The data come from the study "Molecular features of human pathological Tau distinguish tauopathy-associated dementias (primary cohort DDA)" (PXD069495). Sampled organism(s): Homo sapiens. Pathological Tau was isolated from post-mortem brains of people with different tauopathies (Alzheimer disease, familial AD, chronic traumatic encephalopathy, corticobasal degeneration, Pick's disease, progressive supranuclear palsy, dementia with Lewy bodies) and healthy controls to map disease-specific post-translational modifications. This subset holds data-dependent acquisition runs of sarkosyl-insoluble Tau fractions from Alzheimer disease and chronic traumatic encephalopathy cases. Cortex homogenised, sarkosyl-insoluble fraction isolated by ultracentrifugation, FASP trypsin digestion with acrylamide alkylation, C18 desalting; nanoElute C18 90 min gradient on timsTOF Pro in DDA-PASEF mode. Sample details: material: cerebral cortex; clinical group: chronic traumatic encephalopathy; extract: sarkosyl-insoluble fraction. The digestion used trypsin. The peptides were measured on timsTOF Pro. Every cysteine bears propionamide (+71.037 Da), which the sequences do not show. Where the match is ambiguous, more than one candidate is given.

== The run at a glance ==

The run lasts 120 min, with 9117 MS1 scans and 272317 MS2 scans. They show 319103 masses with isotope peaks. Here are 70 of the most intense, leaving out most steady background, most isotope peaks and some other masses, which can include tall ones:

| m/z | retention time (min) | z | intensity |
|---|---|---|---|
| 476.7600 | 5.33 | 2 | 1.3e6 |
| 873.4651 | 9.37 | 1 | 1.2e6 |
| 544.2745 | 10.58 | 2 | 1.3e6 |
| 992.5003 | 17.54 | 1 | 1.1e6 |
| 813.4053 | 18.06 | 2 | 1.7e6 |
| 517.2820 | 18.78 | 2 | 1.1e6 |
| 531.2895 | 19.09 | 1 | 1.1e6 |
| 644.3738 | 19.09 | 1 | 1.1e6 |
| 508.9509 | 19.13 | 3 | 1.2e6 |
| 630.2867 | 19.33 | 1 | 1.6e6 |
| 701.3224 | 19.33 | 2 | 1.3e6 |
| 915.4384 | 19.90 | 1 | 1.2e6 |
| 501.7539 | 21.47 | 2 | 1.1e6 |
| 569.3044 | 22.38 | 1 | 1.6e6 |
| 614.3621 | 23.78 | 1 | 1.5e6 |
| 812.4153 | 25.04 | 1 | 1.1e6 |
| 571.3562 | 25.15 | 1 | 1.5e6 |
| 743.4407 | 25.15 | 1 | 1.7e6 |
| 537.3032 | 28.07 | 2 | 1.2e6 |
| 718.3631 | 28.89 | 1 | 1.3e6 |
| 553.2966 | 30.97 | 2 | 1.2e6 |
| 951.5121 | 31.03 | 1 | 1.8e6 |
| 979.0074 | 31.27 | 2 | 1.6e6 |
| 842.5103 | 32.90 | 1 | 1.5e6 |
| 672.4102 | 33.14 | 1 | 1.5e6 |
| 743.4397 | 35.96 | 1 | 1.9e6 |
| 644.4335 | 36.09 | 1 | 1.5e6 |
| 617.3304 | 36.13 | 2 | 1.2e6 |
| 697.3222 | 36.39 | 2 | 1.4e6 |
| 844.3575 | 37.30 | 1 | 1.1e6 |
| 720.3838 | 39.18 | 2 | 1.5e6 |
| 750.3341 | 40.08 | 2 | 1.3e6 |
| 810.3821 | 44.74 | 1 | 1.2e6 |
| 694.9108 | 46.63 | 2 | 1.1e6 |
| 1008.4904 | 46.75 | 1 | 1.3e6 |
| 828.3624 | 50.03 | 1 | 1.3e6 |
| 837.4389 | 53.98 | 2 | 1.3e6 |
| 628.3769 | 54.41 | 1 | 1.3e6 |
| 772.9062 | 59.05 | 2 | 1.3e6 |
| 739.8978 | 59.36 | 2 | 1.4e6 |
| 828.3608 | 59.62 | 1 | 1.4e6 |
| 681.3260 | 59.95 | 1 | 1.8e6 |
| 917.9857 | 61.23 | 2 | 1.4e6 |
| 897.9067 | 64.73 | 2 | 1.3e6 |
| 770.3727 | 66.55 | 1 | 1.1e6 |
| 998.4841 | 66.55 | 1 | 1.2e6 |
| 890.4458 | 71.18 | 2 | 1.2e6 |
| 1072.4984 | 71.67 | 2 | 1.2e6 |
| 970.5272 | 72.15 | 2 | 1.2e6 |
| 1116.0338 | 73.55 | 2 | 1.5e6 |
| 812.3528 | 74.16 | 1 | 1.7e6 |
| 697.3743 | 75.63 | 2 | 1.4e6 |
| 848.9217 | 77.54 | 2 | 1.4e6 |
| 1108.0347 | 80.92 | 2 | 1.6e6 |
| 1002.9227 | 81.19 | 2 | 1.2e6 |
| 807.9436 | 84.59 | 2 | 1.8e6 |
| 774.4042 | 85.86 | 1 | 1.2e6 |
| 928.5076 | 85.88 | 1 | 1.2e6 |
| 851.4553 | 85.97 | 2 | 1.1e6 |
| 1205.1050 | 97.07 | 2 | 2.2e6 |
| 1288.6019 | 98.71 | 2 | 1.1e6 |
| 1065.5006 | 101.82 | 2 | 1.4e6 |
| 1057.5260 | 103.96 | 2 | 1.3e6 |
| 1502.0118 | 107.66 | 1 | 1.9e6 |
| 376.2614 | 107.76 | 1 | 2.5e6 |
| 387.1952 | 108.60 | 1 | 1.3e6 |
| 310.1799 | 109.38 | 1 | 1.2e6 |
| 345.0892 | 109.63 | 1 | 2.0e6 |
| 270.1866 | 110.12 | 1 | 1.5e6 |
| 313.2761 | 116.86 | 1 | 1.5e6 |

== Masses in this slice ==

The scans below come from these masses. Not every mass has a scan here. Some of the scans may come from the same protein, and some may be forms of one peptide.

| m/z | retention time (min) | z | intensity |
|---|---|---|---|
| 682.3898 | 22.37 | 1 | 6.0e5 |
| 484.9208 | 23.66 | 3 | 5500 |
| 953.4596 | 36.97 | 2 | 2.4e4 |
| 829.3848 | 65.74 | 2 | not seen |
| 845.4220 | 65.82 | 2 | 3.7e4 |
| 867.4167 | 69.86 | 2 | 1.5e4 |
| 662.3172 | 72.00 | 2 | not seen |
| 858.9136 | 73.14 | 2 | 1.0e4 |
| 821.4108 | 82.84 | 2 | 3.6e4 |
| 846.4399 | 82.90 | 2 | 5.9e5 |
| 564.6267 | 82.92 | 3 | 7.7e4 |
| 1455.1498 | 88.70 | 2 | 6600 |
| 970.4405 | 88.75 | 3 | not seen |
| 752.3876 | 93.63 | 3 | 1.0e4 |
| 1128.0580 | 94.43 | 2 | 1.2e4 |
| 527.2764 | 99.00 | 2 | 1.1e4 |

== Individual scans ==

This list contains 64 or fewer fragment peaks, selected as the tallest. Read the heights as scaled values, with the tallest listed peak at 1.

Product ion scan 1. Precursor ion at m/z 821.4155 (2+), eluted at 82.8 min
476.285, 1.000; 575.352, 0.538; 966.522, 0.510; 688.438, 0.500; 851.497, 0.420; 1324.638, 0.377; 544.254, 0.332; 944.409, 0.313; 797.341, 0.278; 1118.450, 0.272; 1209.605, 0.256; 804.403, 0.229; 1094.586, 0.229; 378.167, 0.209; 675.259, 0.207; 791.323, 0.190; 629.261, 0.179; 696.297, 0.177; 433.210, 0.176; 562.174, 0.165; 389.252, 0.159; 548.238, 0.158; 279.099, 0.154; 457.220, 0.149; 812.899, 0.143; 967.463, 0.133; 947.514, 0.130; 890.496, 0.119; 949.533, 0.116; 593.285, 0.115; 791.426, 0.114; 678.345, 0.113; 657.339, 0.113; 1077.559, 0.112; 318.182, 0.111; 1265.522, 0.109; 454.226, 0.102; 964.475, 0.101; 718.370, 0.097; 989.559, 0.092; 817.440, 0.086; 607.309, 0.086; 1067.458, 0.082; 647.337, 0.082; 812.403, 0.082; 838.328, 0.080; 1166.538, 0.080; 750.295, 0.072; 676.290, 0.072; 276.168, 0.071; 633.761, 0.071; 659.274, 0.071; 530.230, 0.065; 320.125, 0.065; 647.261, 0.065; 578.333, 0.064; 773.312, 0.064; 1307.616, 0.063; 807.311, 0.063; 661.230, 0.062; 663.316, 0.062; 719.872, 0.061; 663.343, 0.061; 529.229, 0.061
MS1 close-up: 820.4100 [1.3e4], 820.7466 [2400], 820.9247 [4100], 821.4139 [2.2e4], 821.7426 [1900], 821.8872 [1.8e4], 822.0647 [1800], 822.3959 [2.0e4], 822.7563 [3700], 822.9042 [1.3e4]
Proposed peptides:
#1 FGIDDQDYLVSLTR: 99%
From: Phosphatidylinositol 5-phosphate 4-kinase type-2 gamma (PIP4K2C, Q8TBX8)
Marked peaks: {"y(2)": 276.168, "y(3)": 389.252, "y(4)": 476.285, "y(5)": 575.352, "y(6)": 688.438, "y(7)": 851.497, "y(8)": 966.522, "y(9)": 1094.586, "y(10)": 1209.605, "y(11)": 1324.638, "b(3)": 318.182, "b(4)": 433.210, "b(5)": 548.238, "b(6)": 676.290, "b(7)": 791.323, "b(9)": 1067.458, "b(10)": 1166.538, "y(9)-NH3": 1077.559, "y(11)-NH3": 1307.616, "b(5)-H2O": 530.230, "b(6)-NH3": 659.274, "b(7)-H2O": 773.312, "precursor-H2O 2+": 812.403, "precursor-NH3 2+": 812.899, "int(DY)": 279.099}

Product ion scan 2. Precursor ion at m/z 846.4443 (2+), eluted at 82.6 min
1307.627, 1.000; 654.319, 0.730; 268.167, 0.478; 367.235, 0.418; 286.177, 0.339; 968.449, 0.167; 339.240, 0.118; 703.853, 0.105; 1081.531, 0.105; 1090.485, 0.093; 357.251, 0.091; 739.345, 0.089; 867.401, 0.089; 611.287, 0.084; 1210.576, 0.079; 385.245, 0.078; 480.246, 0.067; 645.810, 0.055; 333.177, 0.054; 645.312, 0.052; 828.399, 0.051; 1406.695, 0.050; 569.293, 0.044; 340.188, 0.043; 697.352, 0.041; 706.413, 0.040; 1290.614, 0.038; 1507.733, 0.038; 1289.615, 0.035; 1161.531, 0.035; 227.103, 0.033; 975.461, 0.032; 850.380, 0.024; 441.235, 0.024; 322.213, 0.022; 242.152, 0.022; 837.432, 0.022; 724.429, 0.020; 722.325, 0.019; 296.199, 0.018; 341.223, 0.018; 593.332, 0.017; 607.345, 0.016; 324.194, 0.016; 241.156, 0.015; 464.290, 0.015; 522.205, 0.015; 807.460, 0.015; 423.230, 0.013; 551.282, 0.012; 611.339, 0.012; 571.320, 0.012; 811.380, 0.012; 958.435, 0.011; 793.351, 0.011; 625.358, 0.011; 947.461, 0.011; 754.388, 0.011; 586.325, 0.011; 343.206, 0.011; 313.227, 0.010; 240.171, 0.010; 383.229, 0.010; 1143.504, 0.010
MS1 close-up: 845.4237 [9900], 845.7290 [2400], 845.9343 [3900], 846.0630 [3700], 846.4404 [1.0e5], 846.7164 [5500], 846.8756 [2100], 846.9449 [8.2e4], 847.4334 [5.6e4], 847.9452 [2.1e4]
Proposed peptides:
#1 ALTVPELTQQMFDAK: 99%
From: Tubulin beta-4B chain (TUBB4B, P68371) (or a close relative)
Marked peaks: {"y(3)": 333.177, "y(4)": 480.246, "y(5)": 611.287, "y(6)": 739.345, "y(7)": 867.401, "y(8)": 968.449, "y(9)": 1081.531, "y(10)": 1210.576, "y(11)": 1307.627, "y(11) 2+": 654.319, "y(12)": 1406.695, "y(12) 2+": 703.853, "y(13)": 1507.733, "y(13) 2+": 754.388, "b(3)": 286.177, "b(4)": 385.245, "b(6)": 611.339, "b(7)": 724.429, "y(6)-NH3": 722.325, "y(7)-NH3": 850.380, "y(11)-H2O": 1289.615, "y(11)-NH3": 1290.614, "y(11)-H2O 2+": 645.312, "y(11)-NH3 2+": 645.810, "b(3)-H2O": 268.167, "b(4)-H2O": 367.235, "b(5)-H2O": 464.290, "b(6)-H2O": 593.332, "b(7)-H2O": 706.413, "b(8)-H2O": 807.460, "a(4)": 357.251, "precursor-H2O 2+": 837.432, "int(PE)": 227.103, "int(PEL)": 340.188, "int(PELT)": 441.235, "int(QMFD)": 522.205, "int(PELTQ)": 569.293, "int(PELTQQ)": 697.352}

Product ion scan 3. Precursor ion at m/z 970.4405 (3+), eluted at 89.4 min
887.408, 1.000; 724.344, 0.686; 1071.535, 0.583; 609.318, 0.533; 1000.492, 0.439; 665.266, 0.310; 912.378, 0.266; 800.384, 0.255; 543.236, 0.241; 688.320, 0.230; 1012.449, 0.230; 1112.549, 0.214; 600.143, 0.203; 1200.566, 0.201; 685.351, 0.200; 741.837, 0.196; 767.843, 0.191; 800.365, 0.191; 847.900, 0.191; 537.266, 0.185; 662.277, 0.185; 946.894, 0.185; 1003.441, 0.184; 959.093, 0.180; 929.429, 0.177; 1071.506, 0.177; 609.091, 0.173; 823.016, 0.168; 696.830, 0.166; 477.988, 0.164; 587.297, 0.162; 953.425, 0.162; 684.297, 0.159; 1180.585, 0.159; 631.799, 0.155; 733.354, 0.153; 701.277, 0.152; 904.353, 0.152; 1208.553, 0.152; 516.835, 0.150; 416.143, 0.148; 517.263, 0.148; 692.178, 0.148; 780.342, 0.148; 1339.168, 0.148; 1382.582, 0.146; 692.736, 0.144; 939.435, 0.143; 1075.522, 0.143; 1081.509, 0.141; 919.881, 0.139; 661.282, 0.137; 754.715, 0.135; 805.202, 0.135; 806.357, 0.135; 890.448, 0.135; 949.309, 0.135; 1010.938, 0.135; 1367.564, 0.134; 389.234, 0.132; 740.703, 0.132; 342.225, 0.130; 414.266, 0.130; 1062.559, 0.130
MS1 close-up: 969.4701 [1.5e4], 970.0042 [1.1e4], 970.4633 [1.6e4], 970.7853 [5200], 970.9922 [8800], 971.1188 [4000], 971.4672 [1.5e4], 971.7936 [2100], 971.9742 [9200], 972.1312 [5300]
Proposed peptides:
#1 QLVENTDETYCIDNEALYDICFR: 90%
From: Tubulin beta-4B chain (TUBB4B, P68371) (or a close relative)
Marked peaks: {"y(4)": 609.318, "y(5)": 724.344, "y(6)": 887.408, "y(7)": 1000.492, "y(8)": 1071.535, "y(9)": 1200.566, "b(6)": 685.351, "b(7)": 800.384, "b(8)": 929.429, "b(11)": 1367.564, "b(8)-NH3": 912.378, "b(9)-H2O": 1012.449}

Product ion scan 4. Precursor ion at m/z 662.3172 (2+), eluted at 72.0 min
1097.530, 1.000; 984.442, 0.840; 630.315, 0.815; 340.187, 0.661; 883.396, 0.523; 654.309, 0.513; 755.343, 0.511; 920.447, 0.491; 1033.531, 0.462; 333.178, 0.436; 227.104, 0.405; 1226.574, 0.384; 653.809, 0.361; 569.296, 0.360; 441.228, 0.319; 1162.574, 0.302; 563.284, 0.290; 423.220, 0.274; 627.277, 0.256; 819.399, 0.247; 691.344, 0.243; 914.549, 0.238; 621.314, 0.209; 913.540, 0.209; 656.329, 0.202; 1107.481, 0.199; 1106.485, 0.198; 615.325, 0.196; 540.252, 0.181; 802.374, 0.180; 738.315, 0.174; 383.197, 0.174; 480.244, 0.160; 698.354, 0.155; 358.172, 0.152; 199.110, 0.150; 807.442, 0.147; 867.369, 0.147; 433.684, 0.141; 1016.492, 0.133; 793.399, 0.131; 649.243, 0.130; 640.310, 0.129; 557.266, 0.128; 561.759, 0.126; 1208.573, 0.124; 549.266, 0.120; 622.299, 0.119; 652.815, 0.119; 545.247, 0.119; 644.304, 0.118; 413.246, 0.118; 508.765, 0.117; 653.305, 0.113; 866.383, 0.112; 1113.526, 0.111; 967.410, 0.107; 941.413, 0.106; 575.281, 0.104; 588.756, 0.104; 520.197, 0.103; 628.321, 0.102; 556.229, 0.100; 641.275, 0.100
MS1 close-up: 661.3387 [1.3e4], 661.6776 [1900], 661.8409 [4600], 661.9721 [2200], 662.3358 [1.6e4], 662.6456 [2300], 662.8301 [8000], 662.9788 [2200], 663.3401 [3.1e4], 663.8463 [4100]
Proposed peptides:
#1 PELTQQM(+15.99)FDAK: 99%
From: Tubulin beta-4B chain (TUBB4B, P68371) (or a close relative)
Marked peaks: {"y(3)": 333.178, "y(4)": 480.244, "y(5)": 627.277, "y(6)": 755.343, "y(7)": 883.396, "y(8)": 984.442, "y(9)": 1097.530, "y(9) 2+": 549.266, "y(10)": 1226.574, "b(2)": 227.104, "b(3)": 340.187, "b(4)": 441.228, "b(5)": 569.296, "b(9)": 1106.485, "y(5)-CH4SO": 563.284, "y(6)-CH4SO": 691.344, "y(6)-NH3": 738.315, "y(7)-CH4SO": 819.399, "y(7)-NH3": 866.383, "y(7)-NH3 2+": 433.684, "y(8)-CH4SO": 920.447, "y(8)-NH3": 967.410, "y(9)-CH4SO": 1033.531, "y(10)-CH4SO": 1162.574, "y(10)-H2O": 1208.573, "b(4)-H2O": 423.220, "b(10)-CH4SO": 1113.526, "a(2)": 199.110, "precursor-CH4SO 2+": 630.315, "precursor-H2O 2+": 653.305, "precursor-NH3 2+": 653.809, "int(TQQ)": 358.172, "precursor-NH3 2+ 13C": 654.309, "b(9) 13C": 1107.481}

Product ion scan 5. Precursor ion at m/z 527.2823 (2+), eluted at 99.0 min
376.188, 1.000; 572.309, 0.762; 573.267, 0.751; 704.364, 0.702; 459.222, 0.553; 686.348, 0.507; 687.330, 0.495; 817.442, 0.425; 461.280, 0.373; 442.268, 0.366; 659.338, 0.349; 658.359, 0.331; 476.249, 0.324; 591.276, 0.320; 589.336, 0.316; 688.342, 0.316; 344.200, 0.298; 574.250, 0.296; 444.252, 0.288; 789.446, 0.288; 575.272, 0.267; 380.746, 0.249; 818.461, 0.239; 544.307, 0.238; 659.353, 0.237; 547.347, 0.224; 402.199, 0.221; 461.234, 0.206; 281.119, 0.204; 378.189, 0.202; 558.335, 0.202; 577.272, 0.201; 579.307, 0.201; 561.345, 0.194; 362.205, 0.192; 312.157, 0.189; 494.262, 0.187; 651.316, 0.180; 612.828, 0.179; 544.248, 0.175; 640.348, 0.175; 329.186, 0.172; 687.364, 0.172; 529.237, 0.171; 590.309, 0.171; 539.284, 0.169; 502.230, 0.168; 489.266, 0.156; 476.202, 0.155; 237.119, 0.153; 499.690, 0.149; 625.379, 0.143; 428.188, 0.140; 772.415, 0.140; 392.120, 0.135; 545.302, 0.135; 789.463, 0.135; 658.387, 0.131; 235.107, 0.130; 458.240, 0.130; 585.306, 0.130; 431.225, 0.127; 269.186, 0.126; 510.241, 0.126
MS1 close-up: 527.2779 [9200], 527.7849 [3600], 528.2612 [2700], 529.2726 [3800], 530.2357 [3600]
Proposed peptides:
#1 LDFITNIFA: 95%
From: Phosphatidylinositol 5-phosphate 4-kinase type-2 gamma (PIP4K2C, Q8TBX8)
Marked peaks: {"y(2)": 237.119, "b(3)": 376.188, "b(4)": 489.266, "b(5)": 590.309, "b(6)": 704.364, "b(7)": 817.442, "b(5)-H2O": 572.309, "b(6)-H2O": 686.348, "b(6)-NH3": 687.330, "a(7)": 789.446, "int(FIT)": 362.205, "int(FITN)": 476.249}

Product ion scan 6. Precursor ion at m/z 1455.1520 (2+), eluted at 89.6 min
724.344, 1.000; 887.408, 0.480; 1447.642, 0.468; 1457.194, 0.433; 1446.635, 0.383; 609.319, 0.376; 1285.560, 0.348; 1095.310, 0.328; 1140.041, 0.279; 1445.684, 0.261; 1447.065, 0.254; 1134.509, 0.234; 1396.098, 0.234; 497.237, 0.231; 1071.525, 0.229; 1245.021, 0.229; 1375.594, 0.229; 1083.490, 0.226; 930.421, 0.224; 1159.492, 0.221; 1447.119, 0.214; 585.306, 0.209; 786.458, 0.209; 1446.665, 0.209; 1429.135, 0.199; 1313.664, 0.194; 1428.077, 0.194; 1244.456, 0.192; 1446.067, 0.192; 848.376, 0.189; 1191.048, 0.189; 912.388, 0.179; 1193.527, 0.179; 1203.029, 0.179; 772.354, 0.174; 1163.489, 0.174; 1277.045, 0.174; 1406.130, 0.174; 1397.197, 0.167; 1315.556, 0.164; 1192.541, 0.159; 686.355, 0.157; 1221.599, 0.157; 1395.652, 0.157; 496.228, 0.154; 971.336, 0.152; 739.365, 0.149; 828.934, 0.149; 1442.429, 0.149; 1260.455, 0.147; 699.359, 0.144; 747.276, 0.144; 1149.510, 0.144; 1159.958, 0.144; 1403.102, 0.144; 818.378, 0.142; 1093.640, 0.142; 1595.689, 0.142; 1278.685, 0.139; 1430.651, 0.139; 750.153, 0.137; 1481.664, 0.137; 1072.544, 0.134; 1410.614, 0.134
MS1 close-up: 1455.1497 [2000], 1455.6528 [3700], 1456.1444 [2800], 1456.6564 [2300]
The same neutral mass as scan 3, in a different charge state and at about the same time. Shared peaks include scan 3's y(4), y(5), y(6) and y(8).
Proposed peptides:
#1 QLVENTDETYCIDNEALYDICFR: 85%
From: Tubulin beta-4B chain (TUBB4B, P68371) (or a close relative)
Marked peaks: {"y(3)": 496.228, "y(4)": 609.319, "y(5)": 724.344, "y(6)": 887.408, "y(8)": 1071.525, "y(18) 2+": 1163.489, "b(10)": 1193.527, "b(13)": 1595.689, "b(8)-NH3": 912.388, "precursor-NH3 2+": 1446.635}

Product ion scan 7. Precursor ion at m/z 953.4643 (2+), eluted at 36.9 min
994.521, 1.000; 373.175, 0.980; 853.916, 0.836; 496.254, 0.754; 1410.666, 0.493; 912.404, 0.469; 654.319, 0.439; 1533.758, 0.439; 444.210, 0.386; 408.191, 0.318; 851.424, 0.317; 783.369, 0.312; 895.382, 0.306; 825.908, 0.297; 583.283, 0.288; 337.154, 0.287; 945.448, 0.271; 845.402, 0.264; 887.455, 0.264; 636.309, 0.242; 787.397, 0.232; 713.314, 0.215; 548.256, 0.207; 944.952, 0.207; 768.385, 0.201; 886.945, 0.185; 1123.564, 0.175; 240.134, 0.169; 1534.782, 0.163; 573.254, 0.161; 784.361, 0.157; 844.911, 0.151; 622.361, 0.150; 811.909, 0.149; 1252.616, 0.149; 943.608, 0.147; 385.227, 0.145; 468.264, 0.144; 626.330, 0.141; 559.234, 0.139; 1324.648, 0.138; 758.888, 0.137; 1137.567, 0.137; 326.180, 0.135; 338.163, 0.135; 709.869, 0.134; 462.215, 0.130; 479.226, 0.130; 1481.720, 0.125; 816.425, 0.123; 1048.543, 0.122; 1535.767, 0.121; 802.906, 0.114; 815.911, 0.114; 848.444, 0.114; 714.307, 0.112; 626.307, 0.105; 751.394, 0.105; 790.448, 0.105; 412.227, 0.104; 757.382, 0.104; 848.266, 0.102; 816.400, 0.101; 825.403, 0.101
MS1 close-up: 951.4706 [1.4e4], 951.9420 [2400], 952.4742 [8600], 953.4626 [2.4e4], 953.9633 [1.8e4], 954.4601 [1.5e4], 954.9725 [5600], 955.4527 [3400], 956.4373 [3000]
Proposed peptides: unidentified

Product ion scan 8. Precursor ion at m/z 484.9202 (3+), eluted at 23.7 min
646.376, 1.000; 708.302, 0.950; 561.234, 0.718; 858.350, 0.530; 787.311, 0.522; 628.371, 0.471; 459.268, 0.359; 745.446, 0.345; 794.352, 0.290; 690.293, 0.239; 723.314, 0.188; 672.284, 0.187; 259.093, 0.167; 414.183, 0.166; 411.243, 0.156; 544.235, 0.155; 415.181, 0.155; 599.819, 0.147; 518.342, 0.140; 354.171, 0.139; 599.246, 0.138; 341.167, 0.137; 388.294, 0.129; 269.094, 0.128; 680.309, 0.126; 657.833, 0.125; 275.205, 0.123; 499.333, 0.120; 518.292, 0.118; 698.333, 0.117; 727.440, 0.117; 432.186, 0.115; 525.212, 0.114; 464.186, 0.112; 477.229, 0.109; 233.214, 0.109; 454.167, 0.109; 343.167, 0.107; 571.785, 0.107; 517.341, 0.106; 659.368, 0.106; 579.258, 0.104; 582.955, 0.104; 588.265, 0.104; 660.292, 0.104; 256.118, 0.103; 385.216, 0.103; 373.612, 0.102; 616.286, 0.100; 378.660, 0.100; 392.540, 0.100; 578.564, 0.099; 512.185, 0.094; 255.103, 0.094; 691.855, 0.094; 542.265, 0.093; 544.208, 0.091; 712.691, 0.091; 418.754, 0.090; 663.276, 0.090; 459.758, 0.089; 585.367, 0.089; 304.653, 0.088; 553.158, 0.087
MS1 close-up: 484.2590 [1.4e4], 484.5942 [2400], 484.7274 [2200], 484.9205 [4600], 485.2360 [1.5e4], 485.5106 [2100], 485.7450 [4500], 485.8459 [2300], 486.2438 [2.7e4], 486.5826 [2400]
Proposed peptides:
#1 CKEEFVEEIKK: 99%
From: Zinc finger MYND domain-containing protein 11 (ZMYND11, Q15326)
Marked peaks: {"y(2)": 275.205, "y(3)": 388.294, "y(4)": 517.341, "y(5)": 646.376, "y(6)": 745.446, "b(3)": 432.186, "b(4)": 561.234, "b(5)": 708.302, "y(4)-H2O": 499.333, "y(5)-H2O": 628.371, "y(6)-H2O": 727.440, "b(3)-H2O": 414.183, "b(4)-NH3": 544.208, "b(5)-H2O": 690.293, "a(5)": 680.309, "int(EE)": 259.093}

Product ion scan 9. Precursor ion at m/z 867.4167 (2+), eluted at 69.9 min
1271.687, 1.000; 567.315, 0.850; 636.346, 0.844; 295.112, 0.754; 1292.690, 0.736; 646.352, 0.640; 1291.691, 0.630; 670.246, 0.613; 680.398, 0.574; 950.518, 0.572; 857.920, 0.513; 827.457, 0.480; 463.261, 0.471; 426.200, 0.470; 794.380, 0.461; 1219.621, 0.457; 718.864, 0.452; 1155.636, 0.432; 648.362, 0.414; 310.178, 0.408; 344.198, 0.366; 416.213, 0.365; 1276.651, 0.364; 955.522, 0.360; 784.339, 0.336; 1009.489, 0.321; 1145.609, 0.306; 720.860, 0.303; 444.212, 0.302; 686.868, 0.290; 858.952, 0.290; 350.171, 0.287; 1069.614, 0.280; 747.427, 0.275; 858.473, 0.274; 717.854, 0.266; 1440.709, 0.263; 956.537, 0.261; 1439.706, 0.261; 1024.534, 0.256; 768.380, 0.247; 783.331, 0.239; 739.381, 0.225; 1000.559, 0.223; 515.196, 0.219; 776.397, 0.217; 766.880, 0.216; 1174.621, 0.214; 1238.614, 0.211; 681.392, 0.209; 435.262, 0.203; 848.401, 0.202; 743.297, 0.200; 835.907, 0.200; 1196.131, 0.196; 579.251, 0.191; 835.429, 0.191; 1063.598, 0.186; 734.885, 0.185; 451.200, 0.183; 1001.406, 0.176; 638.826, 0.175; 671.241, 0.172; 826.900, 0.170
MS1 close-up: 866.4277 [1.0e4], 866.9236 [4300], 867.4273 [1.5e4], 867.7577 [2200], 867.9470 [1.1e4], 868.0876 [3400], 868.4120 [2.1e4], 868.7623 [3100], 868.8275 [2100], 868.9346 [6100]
Proposed peptides:
#1 FM(+15.99)YGPLDM(+15.99)VTLTGEK: 90%
From: Membrane-associated phosphatidylinositol transfer protein 2 (PITPNM2, Q9BZ72)
Marked peaks: {"y(6)": 648.362, "y(7)": 747.427, "y(9)": 1009.489, "y(11)": 1219.621, "y(12)": 1276.651, "y(12) 2+": 638.826, "y(13)": 1439.706, "b(2)": 295.112, "b(4)": 515.196, "y(4)-H2O": 416.213, "b(4)-CH4SO": 451.200, "y(13) 13C": 1440.709}

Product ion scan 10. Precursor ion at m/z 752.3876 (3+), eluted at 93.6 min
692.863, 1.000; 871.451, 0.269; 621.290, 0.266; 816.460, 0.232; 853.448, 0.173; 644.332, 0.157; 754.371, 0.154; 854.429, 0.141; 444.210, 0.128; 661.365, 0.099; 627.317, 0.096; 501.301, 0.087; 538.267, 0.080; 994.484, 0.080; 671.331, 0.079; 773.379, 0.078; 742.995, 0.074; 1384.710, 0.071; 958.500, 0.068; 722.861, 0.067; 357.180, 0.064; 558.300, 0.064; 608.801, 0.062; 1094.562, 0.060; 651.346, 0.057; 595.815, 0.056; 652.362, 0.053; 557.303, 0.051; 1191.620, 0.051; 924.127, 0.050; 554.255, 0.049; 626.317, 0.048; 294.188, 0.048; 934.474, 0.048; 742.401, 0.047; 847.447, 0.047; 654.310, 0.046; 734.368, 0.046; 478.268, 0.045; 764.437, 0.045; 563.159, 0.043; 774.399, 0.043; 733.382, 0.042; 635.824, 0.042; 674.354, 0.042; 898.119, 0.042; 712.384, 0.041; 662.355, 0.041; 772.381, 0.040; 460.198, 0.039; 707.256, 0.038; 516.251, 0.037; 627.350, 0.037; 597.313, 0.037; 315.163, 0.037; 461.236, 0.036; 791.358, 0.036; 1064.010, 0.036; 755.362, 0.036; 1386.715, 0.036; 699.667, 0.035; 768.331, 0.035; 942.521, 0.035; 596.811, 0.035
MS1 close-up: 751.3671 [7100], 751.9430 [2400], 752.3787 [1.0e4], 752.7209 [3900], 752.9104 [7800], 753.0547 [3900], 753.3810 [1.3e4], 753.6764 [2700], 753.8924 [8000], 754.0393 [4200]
Proposed peptides:
#1 SINELSQVPPPVM(+15.99)LLPDDFK: 98%
From: Phosphatidylinositol 5-phosphate 4-kinase type-2 gamma (PIP4K2C, Q8TBX8)
Marked peaks: {"y(5)": 621.290, "y(6)": 734.368, "y(7)": 847.447, "y(8)": 994.484, "y(10) 2+": 595.815, "y(12)": 1384.710, "y(12) 2+": 692.863, "y(13) 2+": 742.401, "b(3)": 315.163, "b(4)": 444.210, "b(5)": 557.303, "b(6)": 644.332, "b(7)": 772.381, "b(8)": 871.451, "y(11)-NH3 2+": 635.824, "y(13)-H2O 2+": 733.382, "b(6)-H2O": 626.317, "b(7)-H2O": 754.371, "b(7)-NH3": 755.362, "b(8)-H2O": 853.448, "b(8)-NH3": 854.429, "int(INE)": 357.180, "int(PPPVM(+15.99))": 538.267}

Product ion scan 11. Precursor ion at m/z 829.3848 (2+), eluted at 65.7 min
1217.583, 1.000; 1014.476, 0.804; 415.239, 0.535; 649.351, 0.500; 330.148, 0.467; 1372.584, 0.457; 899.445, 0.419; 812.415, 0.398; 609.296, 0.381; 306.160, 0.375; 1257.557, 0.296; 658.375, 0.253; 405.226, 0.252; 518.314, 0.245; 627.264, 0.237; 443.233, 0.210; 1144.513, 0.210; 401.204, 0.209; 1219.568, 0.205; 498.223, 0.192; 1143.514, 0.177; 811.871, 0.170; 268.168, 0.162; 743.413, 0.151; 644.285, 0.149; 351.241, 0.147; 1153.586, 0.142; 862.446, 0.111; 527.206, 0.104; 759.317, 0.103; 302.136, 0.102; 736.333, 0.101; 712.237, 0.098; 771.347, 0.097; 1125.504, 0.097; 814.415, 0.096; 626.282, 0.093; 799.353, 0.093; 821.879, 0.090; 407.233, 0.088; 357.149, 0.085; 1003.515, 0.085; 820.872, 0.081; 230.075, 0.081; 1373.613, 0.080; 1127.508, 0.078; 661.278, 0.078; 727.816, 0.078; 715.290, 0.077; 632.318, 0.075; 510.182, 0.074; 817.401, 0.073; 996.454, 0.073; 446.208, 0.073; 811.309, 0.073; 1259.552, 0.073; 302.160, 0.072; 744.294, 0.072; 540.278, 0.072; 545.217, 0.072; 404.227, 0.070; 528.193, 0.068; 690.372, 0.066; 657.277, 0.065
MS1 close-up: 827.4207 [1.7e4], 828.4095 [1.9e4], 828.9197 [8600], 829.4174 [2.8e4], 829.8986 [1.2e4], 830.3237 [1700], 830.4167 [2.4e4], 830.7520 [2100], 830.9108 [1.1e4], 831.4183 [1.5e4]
Proposed peptides:
#1 VSVDNEDSYMLVMR: 99%
From: Phosphatidylinositol 5-phosphate 4-kinase type-2 gamma (PIP4K2C, Q8TBX8)
Marked peaks: {"y(2)": 306.160, "y(3)": 405.226, "y(4)": 518.314, "y(5)": 649.351, "y(6)": 812.415, "y(7)": 899.445, "y(8)": 1014.476, "y(9)": 1143.514, "y(10)": 1257.557, "y(11)": 1372.584, "y(12) 2+": 736.333, "b(4)": 401.204, "b(6)": 644.285, "b(7)": 759.317, "y(5)-NH3": 632.318, "y(8)-H2O": 996.454, "y(9)-H2O": 1125.504, "y(12)-NH3 2+": 727.816, "y(13)-NH3 2+": 771.347, "b(3)-H2O": 268.168, "b(5)-NH3": 498.223, "b(6)-H2O": 626.282, "b(6)-NH3": 627.264, "precursor-NH3 2+": 820.872, "int(DN)": 230.075, "int(SVD)": 302.136, "y(9) 13C": 1144.513}

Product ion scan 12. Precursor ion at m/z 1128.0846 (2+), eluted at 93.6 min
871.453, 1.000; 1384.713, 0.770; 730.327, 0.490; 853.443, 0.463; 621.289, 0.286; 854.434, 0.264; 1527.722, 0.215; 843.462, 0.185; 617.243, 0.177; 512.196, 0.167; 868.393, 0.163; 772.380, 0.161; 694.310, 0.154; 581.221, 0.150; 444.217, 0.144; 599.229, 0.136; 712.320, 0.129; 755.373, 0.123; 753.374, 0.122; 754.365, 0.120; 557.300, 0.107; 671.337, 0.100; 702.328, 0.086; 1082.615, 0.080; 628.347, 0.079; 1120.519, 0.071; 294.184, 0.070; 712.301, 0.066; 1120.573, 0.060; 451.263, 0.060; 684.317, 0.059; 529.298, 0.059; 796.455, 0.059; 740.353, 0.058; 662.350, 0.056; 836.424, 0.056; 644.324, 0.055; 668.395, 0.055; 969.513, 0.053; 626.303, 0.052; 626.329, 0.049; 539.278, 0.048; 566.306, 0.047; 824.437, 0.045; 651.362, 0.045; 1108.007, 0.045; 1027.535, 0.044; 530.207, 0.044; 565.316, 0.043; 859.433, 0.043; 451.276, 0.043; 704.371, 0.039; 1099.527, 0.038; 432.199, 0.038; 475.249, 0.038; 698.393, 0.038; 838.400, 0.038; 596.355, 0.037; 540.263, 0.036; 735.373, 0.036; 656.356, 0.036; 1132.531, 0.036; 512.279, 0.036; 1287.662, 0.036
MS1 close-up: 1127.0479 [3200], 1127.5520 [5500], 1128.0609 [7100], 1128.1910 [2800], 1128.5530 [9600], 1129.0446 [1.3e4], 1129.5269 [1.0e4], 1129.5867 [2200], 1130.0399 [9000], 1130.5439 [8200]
The same neutral mass as scan 10, at another charge and at about the same time. Shared peaks include that scan's b(4), b(5), b(6), b(7), b(8), y(5) and y(12).
Proposed peptides:
#1 SINELSQVPPPVM(+15.99)LLPDDFK: 90%
From: Phosphatidylinositol 5-phosphate 4-kinase type-2 gamma (PIP4K2C, Q8TBX8)
Marked peaks: {"y(2)": 294.184, "y(5)": 621.289, "y(11)": 1287.662, "y(12)": 1384.713, "b(4)": 444.217, "b(5)": 557.300, "b(6)": 644.324, "b(7)": 772.380, "b(8)": 871.453, "b(5)-H2O": 539.278, "b(5)-NH3": 540.263, "b(6)-H2O": 626.303, "b(7)-H2O": 754.365, "b(8)-H2O": 853.443, "b(8)-NH3": 854.434, "a(5)": 529.298, "a(8)": 843.462}

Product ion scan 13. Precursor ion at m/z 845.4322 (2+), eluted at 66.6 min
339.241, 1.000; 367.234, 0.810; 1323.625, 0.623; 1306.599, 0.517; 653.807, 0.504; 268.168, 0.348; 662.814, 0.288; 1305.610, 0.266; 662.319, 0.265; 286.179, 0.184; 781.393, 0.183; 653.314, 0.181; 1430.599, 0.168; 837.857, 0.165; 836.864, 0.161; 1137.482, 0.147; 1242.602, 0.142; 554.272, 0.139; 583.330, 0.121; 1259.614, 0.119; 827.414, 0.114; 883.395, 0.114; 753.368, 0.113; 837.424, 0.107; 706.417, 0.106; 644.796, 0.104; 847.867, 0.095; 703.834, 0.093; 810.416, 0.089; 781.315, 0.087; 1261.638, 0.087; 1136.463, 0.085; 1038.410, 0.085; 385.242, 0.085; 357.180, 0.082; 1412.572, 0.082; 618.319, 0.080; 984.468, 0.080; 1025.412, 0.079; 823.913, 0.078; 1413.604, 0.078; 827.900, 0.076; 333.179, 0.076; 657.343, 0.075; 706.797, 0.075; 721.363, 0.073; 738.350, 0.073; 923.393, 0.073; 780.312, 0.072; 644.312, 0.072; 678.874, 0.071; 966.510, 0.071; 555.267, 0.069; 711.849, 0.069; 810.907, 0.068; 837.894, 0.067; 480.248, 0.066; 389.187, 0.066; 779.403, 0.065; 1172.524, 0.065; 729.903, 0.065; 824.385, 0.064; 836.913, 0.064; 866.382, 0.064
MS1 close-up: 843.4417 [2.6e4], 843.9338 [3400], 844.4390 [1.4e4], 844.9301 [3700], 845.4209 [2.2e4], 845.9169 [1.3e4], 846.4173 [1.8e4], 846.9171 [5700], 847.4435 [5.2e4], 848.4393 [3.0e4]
Relative to scan 2, this peptide measures about 2.02 Da lighter. Recurring here: scan 2's y(3) and y(4). Moved by the same mass, divided by the ion's charge: that scan's y(13) 2+ to 753.368.
Proposed peptides:
#1 ALT(-18.01)VPELTQQM(+15.99)FDAK: 75%
From: Tubulin beta-4B chain (TUBB4B, P68371) (or a close relative), if the peptide is right
Marked peaks: {"y(3)": 333.179, "y(4)": 480.248, "y(7)": 883.395, "y(11)": 1323.625, "y(11) 2+": 662.319, "y(12) 2+": 711.849, "y(13) 2+": 753.368, "b(3)": 268.168, "b(4)": 367.234, "b(7)": 706.417, "y(7)-NH3": 866.382, "y(11)-H2O": 1305.610, "y(11)-NH3": 1306.599, "y(11)-H2O 2+": 653.314, "y(11)-NH3 2+": 653.807, "a(4)": 339.241, "precursor-NH3 2+": 836.913}

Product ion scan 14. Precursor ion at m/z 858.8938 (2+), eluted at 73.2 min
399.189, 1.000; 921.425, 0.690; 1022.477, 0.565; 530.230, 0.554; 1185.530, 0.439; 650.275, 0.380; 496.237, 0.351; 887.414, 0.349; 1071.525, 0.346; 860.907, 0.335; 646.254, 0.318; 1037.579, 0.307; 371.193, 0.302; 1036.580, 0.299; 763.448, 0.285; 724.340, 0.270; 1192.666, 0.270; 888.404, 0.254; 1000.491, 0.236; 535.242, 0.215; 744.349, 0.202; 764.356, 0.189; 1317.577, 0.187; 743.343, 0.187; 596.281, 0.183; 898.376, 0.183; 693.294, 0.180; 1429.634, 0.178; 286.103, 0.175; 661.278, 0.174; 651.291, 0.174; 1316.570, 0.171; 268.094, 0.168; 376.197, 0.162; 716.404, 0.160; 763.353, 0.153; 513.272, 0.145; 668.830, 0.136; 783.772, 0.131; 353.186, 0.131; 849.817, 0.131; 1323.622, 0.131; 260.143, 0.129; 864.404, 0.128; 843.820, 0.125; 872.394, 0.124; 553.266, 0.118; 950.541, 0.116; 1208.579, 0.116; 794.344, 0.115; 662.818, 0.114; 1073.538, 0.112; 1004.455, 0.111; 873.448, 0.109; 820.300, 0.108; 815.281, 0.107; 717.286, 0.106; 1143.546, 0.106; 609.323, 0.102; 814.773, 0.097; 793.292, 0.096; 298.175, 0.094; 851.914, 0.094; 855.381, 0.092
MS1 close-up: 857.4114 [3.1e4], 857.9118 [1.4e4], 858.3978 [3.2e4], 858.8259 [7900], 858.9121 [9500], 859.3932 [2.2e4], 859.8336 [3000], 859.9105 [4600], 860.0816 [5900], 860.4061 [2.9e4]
Against scan 6, this peptide measures about 1192.52 Da lighter. The peaks in common include that scan's y(3), y(4), y(5), y(6) and y(8).
Proposed peptides:
#1 CIDNEALYDICFR: 99%
From: Tubulin beta-4B chain (TUBB4B, P68371) (or a close relative)
Marked peaks: {"y(3)": 496.237, "y(4)": 609.323, "y(5)": 724.340, "y(6)": 887.414, "y(7)": 1000.491, "y(8)": 1071.525, "y(11)": 1429.634, "b(5)": 646.254, "b(6)": 717.286, "y(12)-NH3 2+": 763.353, "a(2)": 260.143}

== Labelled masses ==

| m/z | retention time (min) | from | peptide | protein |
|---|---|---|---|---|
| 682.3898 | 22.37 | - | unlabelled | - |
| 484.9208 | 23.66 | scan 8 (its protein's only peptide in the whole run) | CKEEFVEEIKK | ZMYND11 (rests on one peptide) |
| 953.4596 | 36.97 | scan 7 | unlabelled | - |
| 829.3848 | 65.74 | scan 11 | VSVDNEDSYMLVMR | PIP4K2C |
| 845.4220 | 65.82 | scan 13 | ALT(-18.01)VPELTQQM(+15.99)FDAK (uncertain) | TUBB4B (or a close relative), if the peptide is right |
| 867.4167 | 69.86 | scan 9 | FM(+15.99)YGPLDM(+15.99)VTLTGEK | PITPNM2 |
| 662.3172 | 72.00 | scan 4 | PELTQQM(+15.99)FDAK | TUBB4B (or a close relative) |
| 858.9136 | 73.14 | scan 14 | CIDNEALYDICFR | TUBB4B (or a close relative) |
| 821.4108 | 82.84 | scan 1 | FGIDDQDYLVSLTR | PIP4K2C |
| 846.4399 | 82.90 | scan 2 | ALTVPELTQQMFDAK | TUBB4B (or a close relative) |
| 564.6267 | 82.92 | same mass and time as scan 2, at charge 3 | ALTVPELTQQMFDAK | TUBB4B (or a close relative) |
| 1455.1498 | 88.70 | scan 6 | QLVENTDETYCIDNEALYDICFR | TUBB4B (or a close relative) |
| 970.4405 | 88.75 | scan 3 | QLVENTDETYCIDNEALYDICFR | TUBB4B (or a close relative) |
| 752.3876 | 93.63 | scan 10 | SINELSQVPPPVM(+15.99)LLPDDFK | PIP4K2C |
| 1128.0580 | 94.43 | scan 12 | SINELSQVPPPVM(+15.99)LLPDDFK | PIP4K2C |
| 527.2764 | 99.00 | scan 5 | LDFITNIFA | PIP4K2C |

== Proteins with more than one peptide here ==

- Scans 1, 5, 10, 11 and 12: 4 peptides of Phosphatidylinositol 5-phosphate 4-kinase type-2 gamma (PIP4K2C, Q8TBX8). These scans cover residues 58-77, 115-128, 191-204 and 413-421 of its 421 residues.
- Scans 2, 3, 4, 6 and 14: 4 peptides of Tubulin beta-4B chain (TUBB4B, P68371). These scans cover residues 191-213 and 283-297 of its 445 residues. Each could also come from a close relative. Scan 13 may belong here too.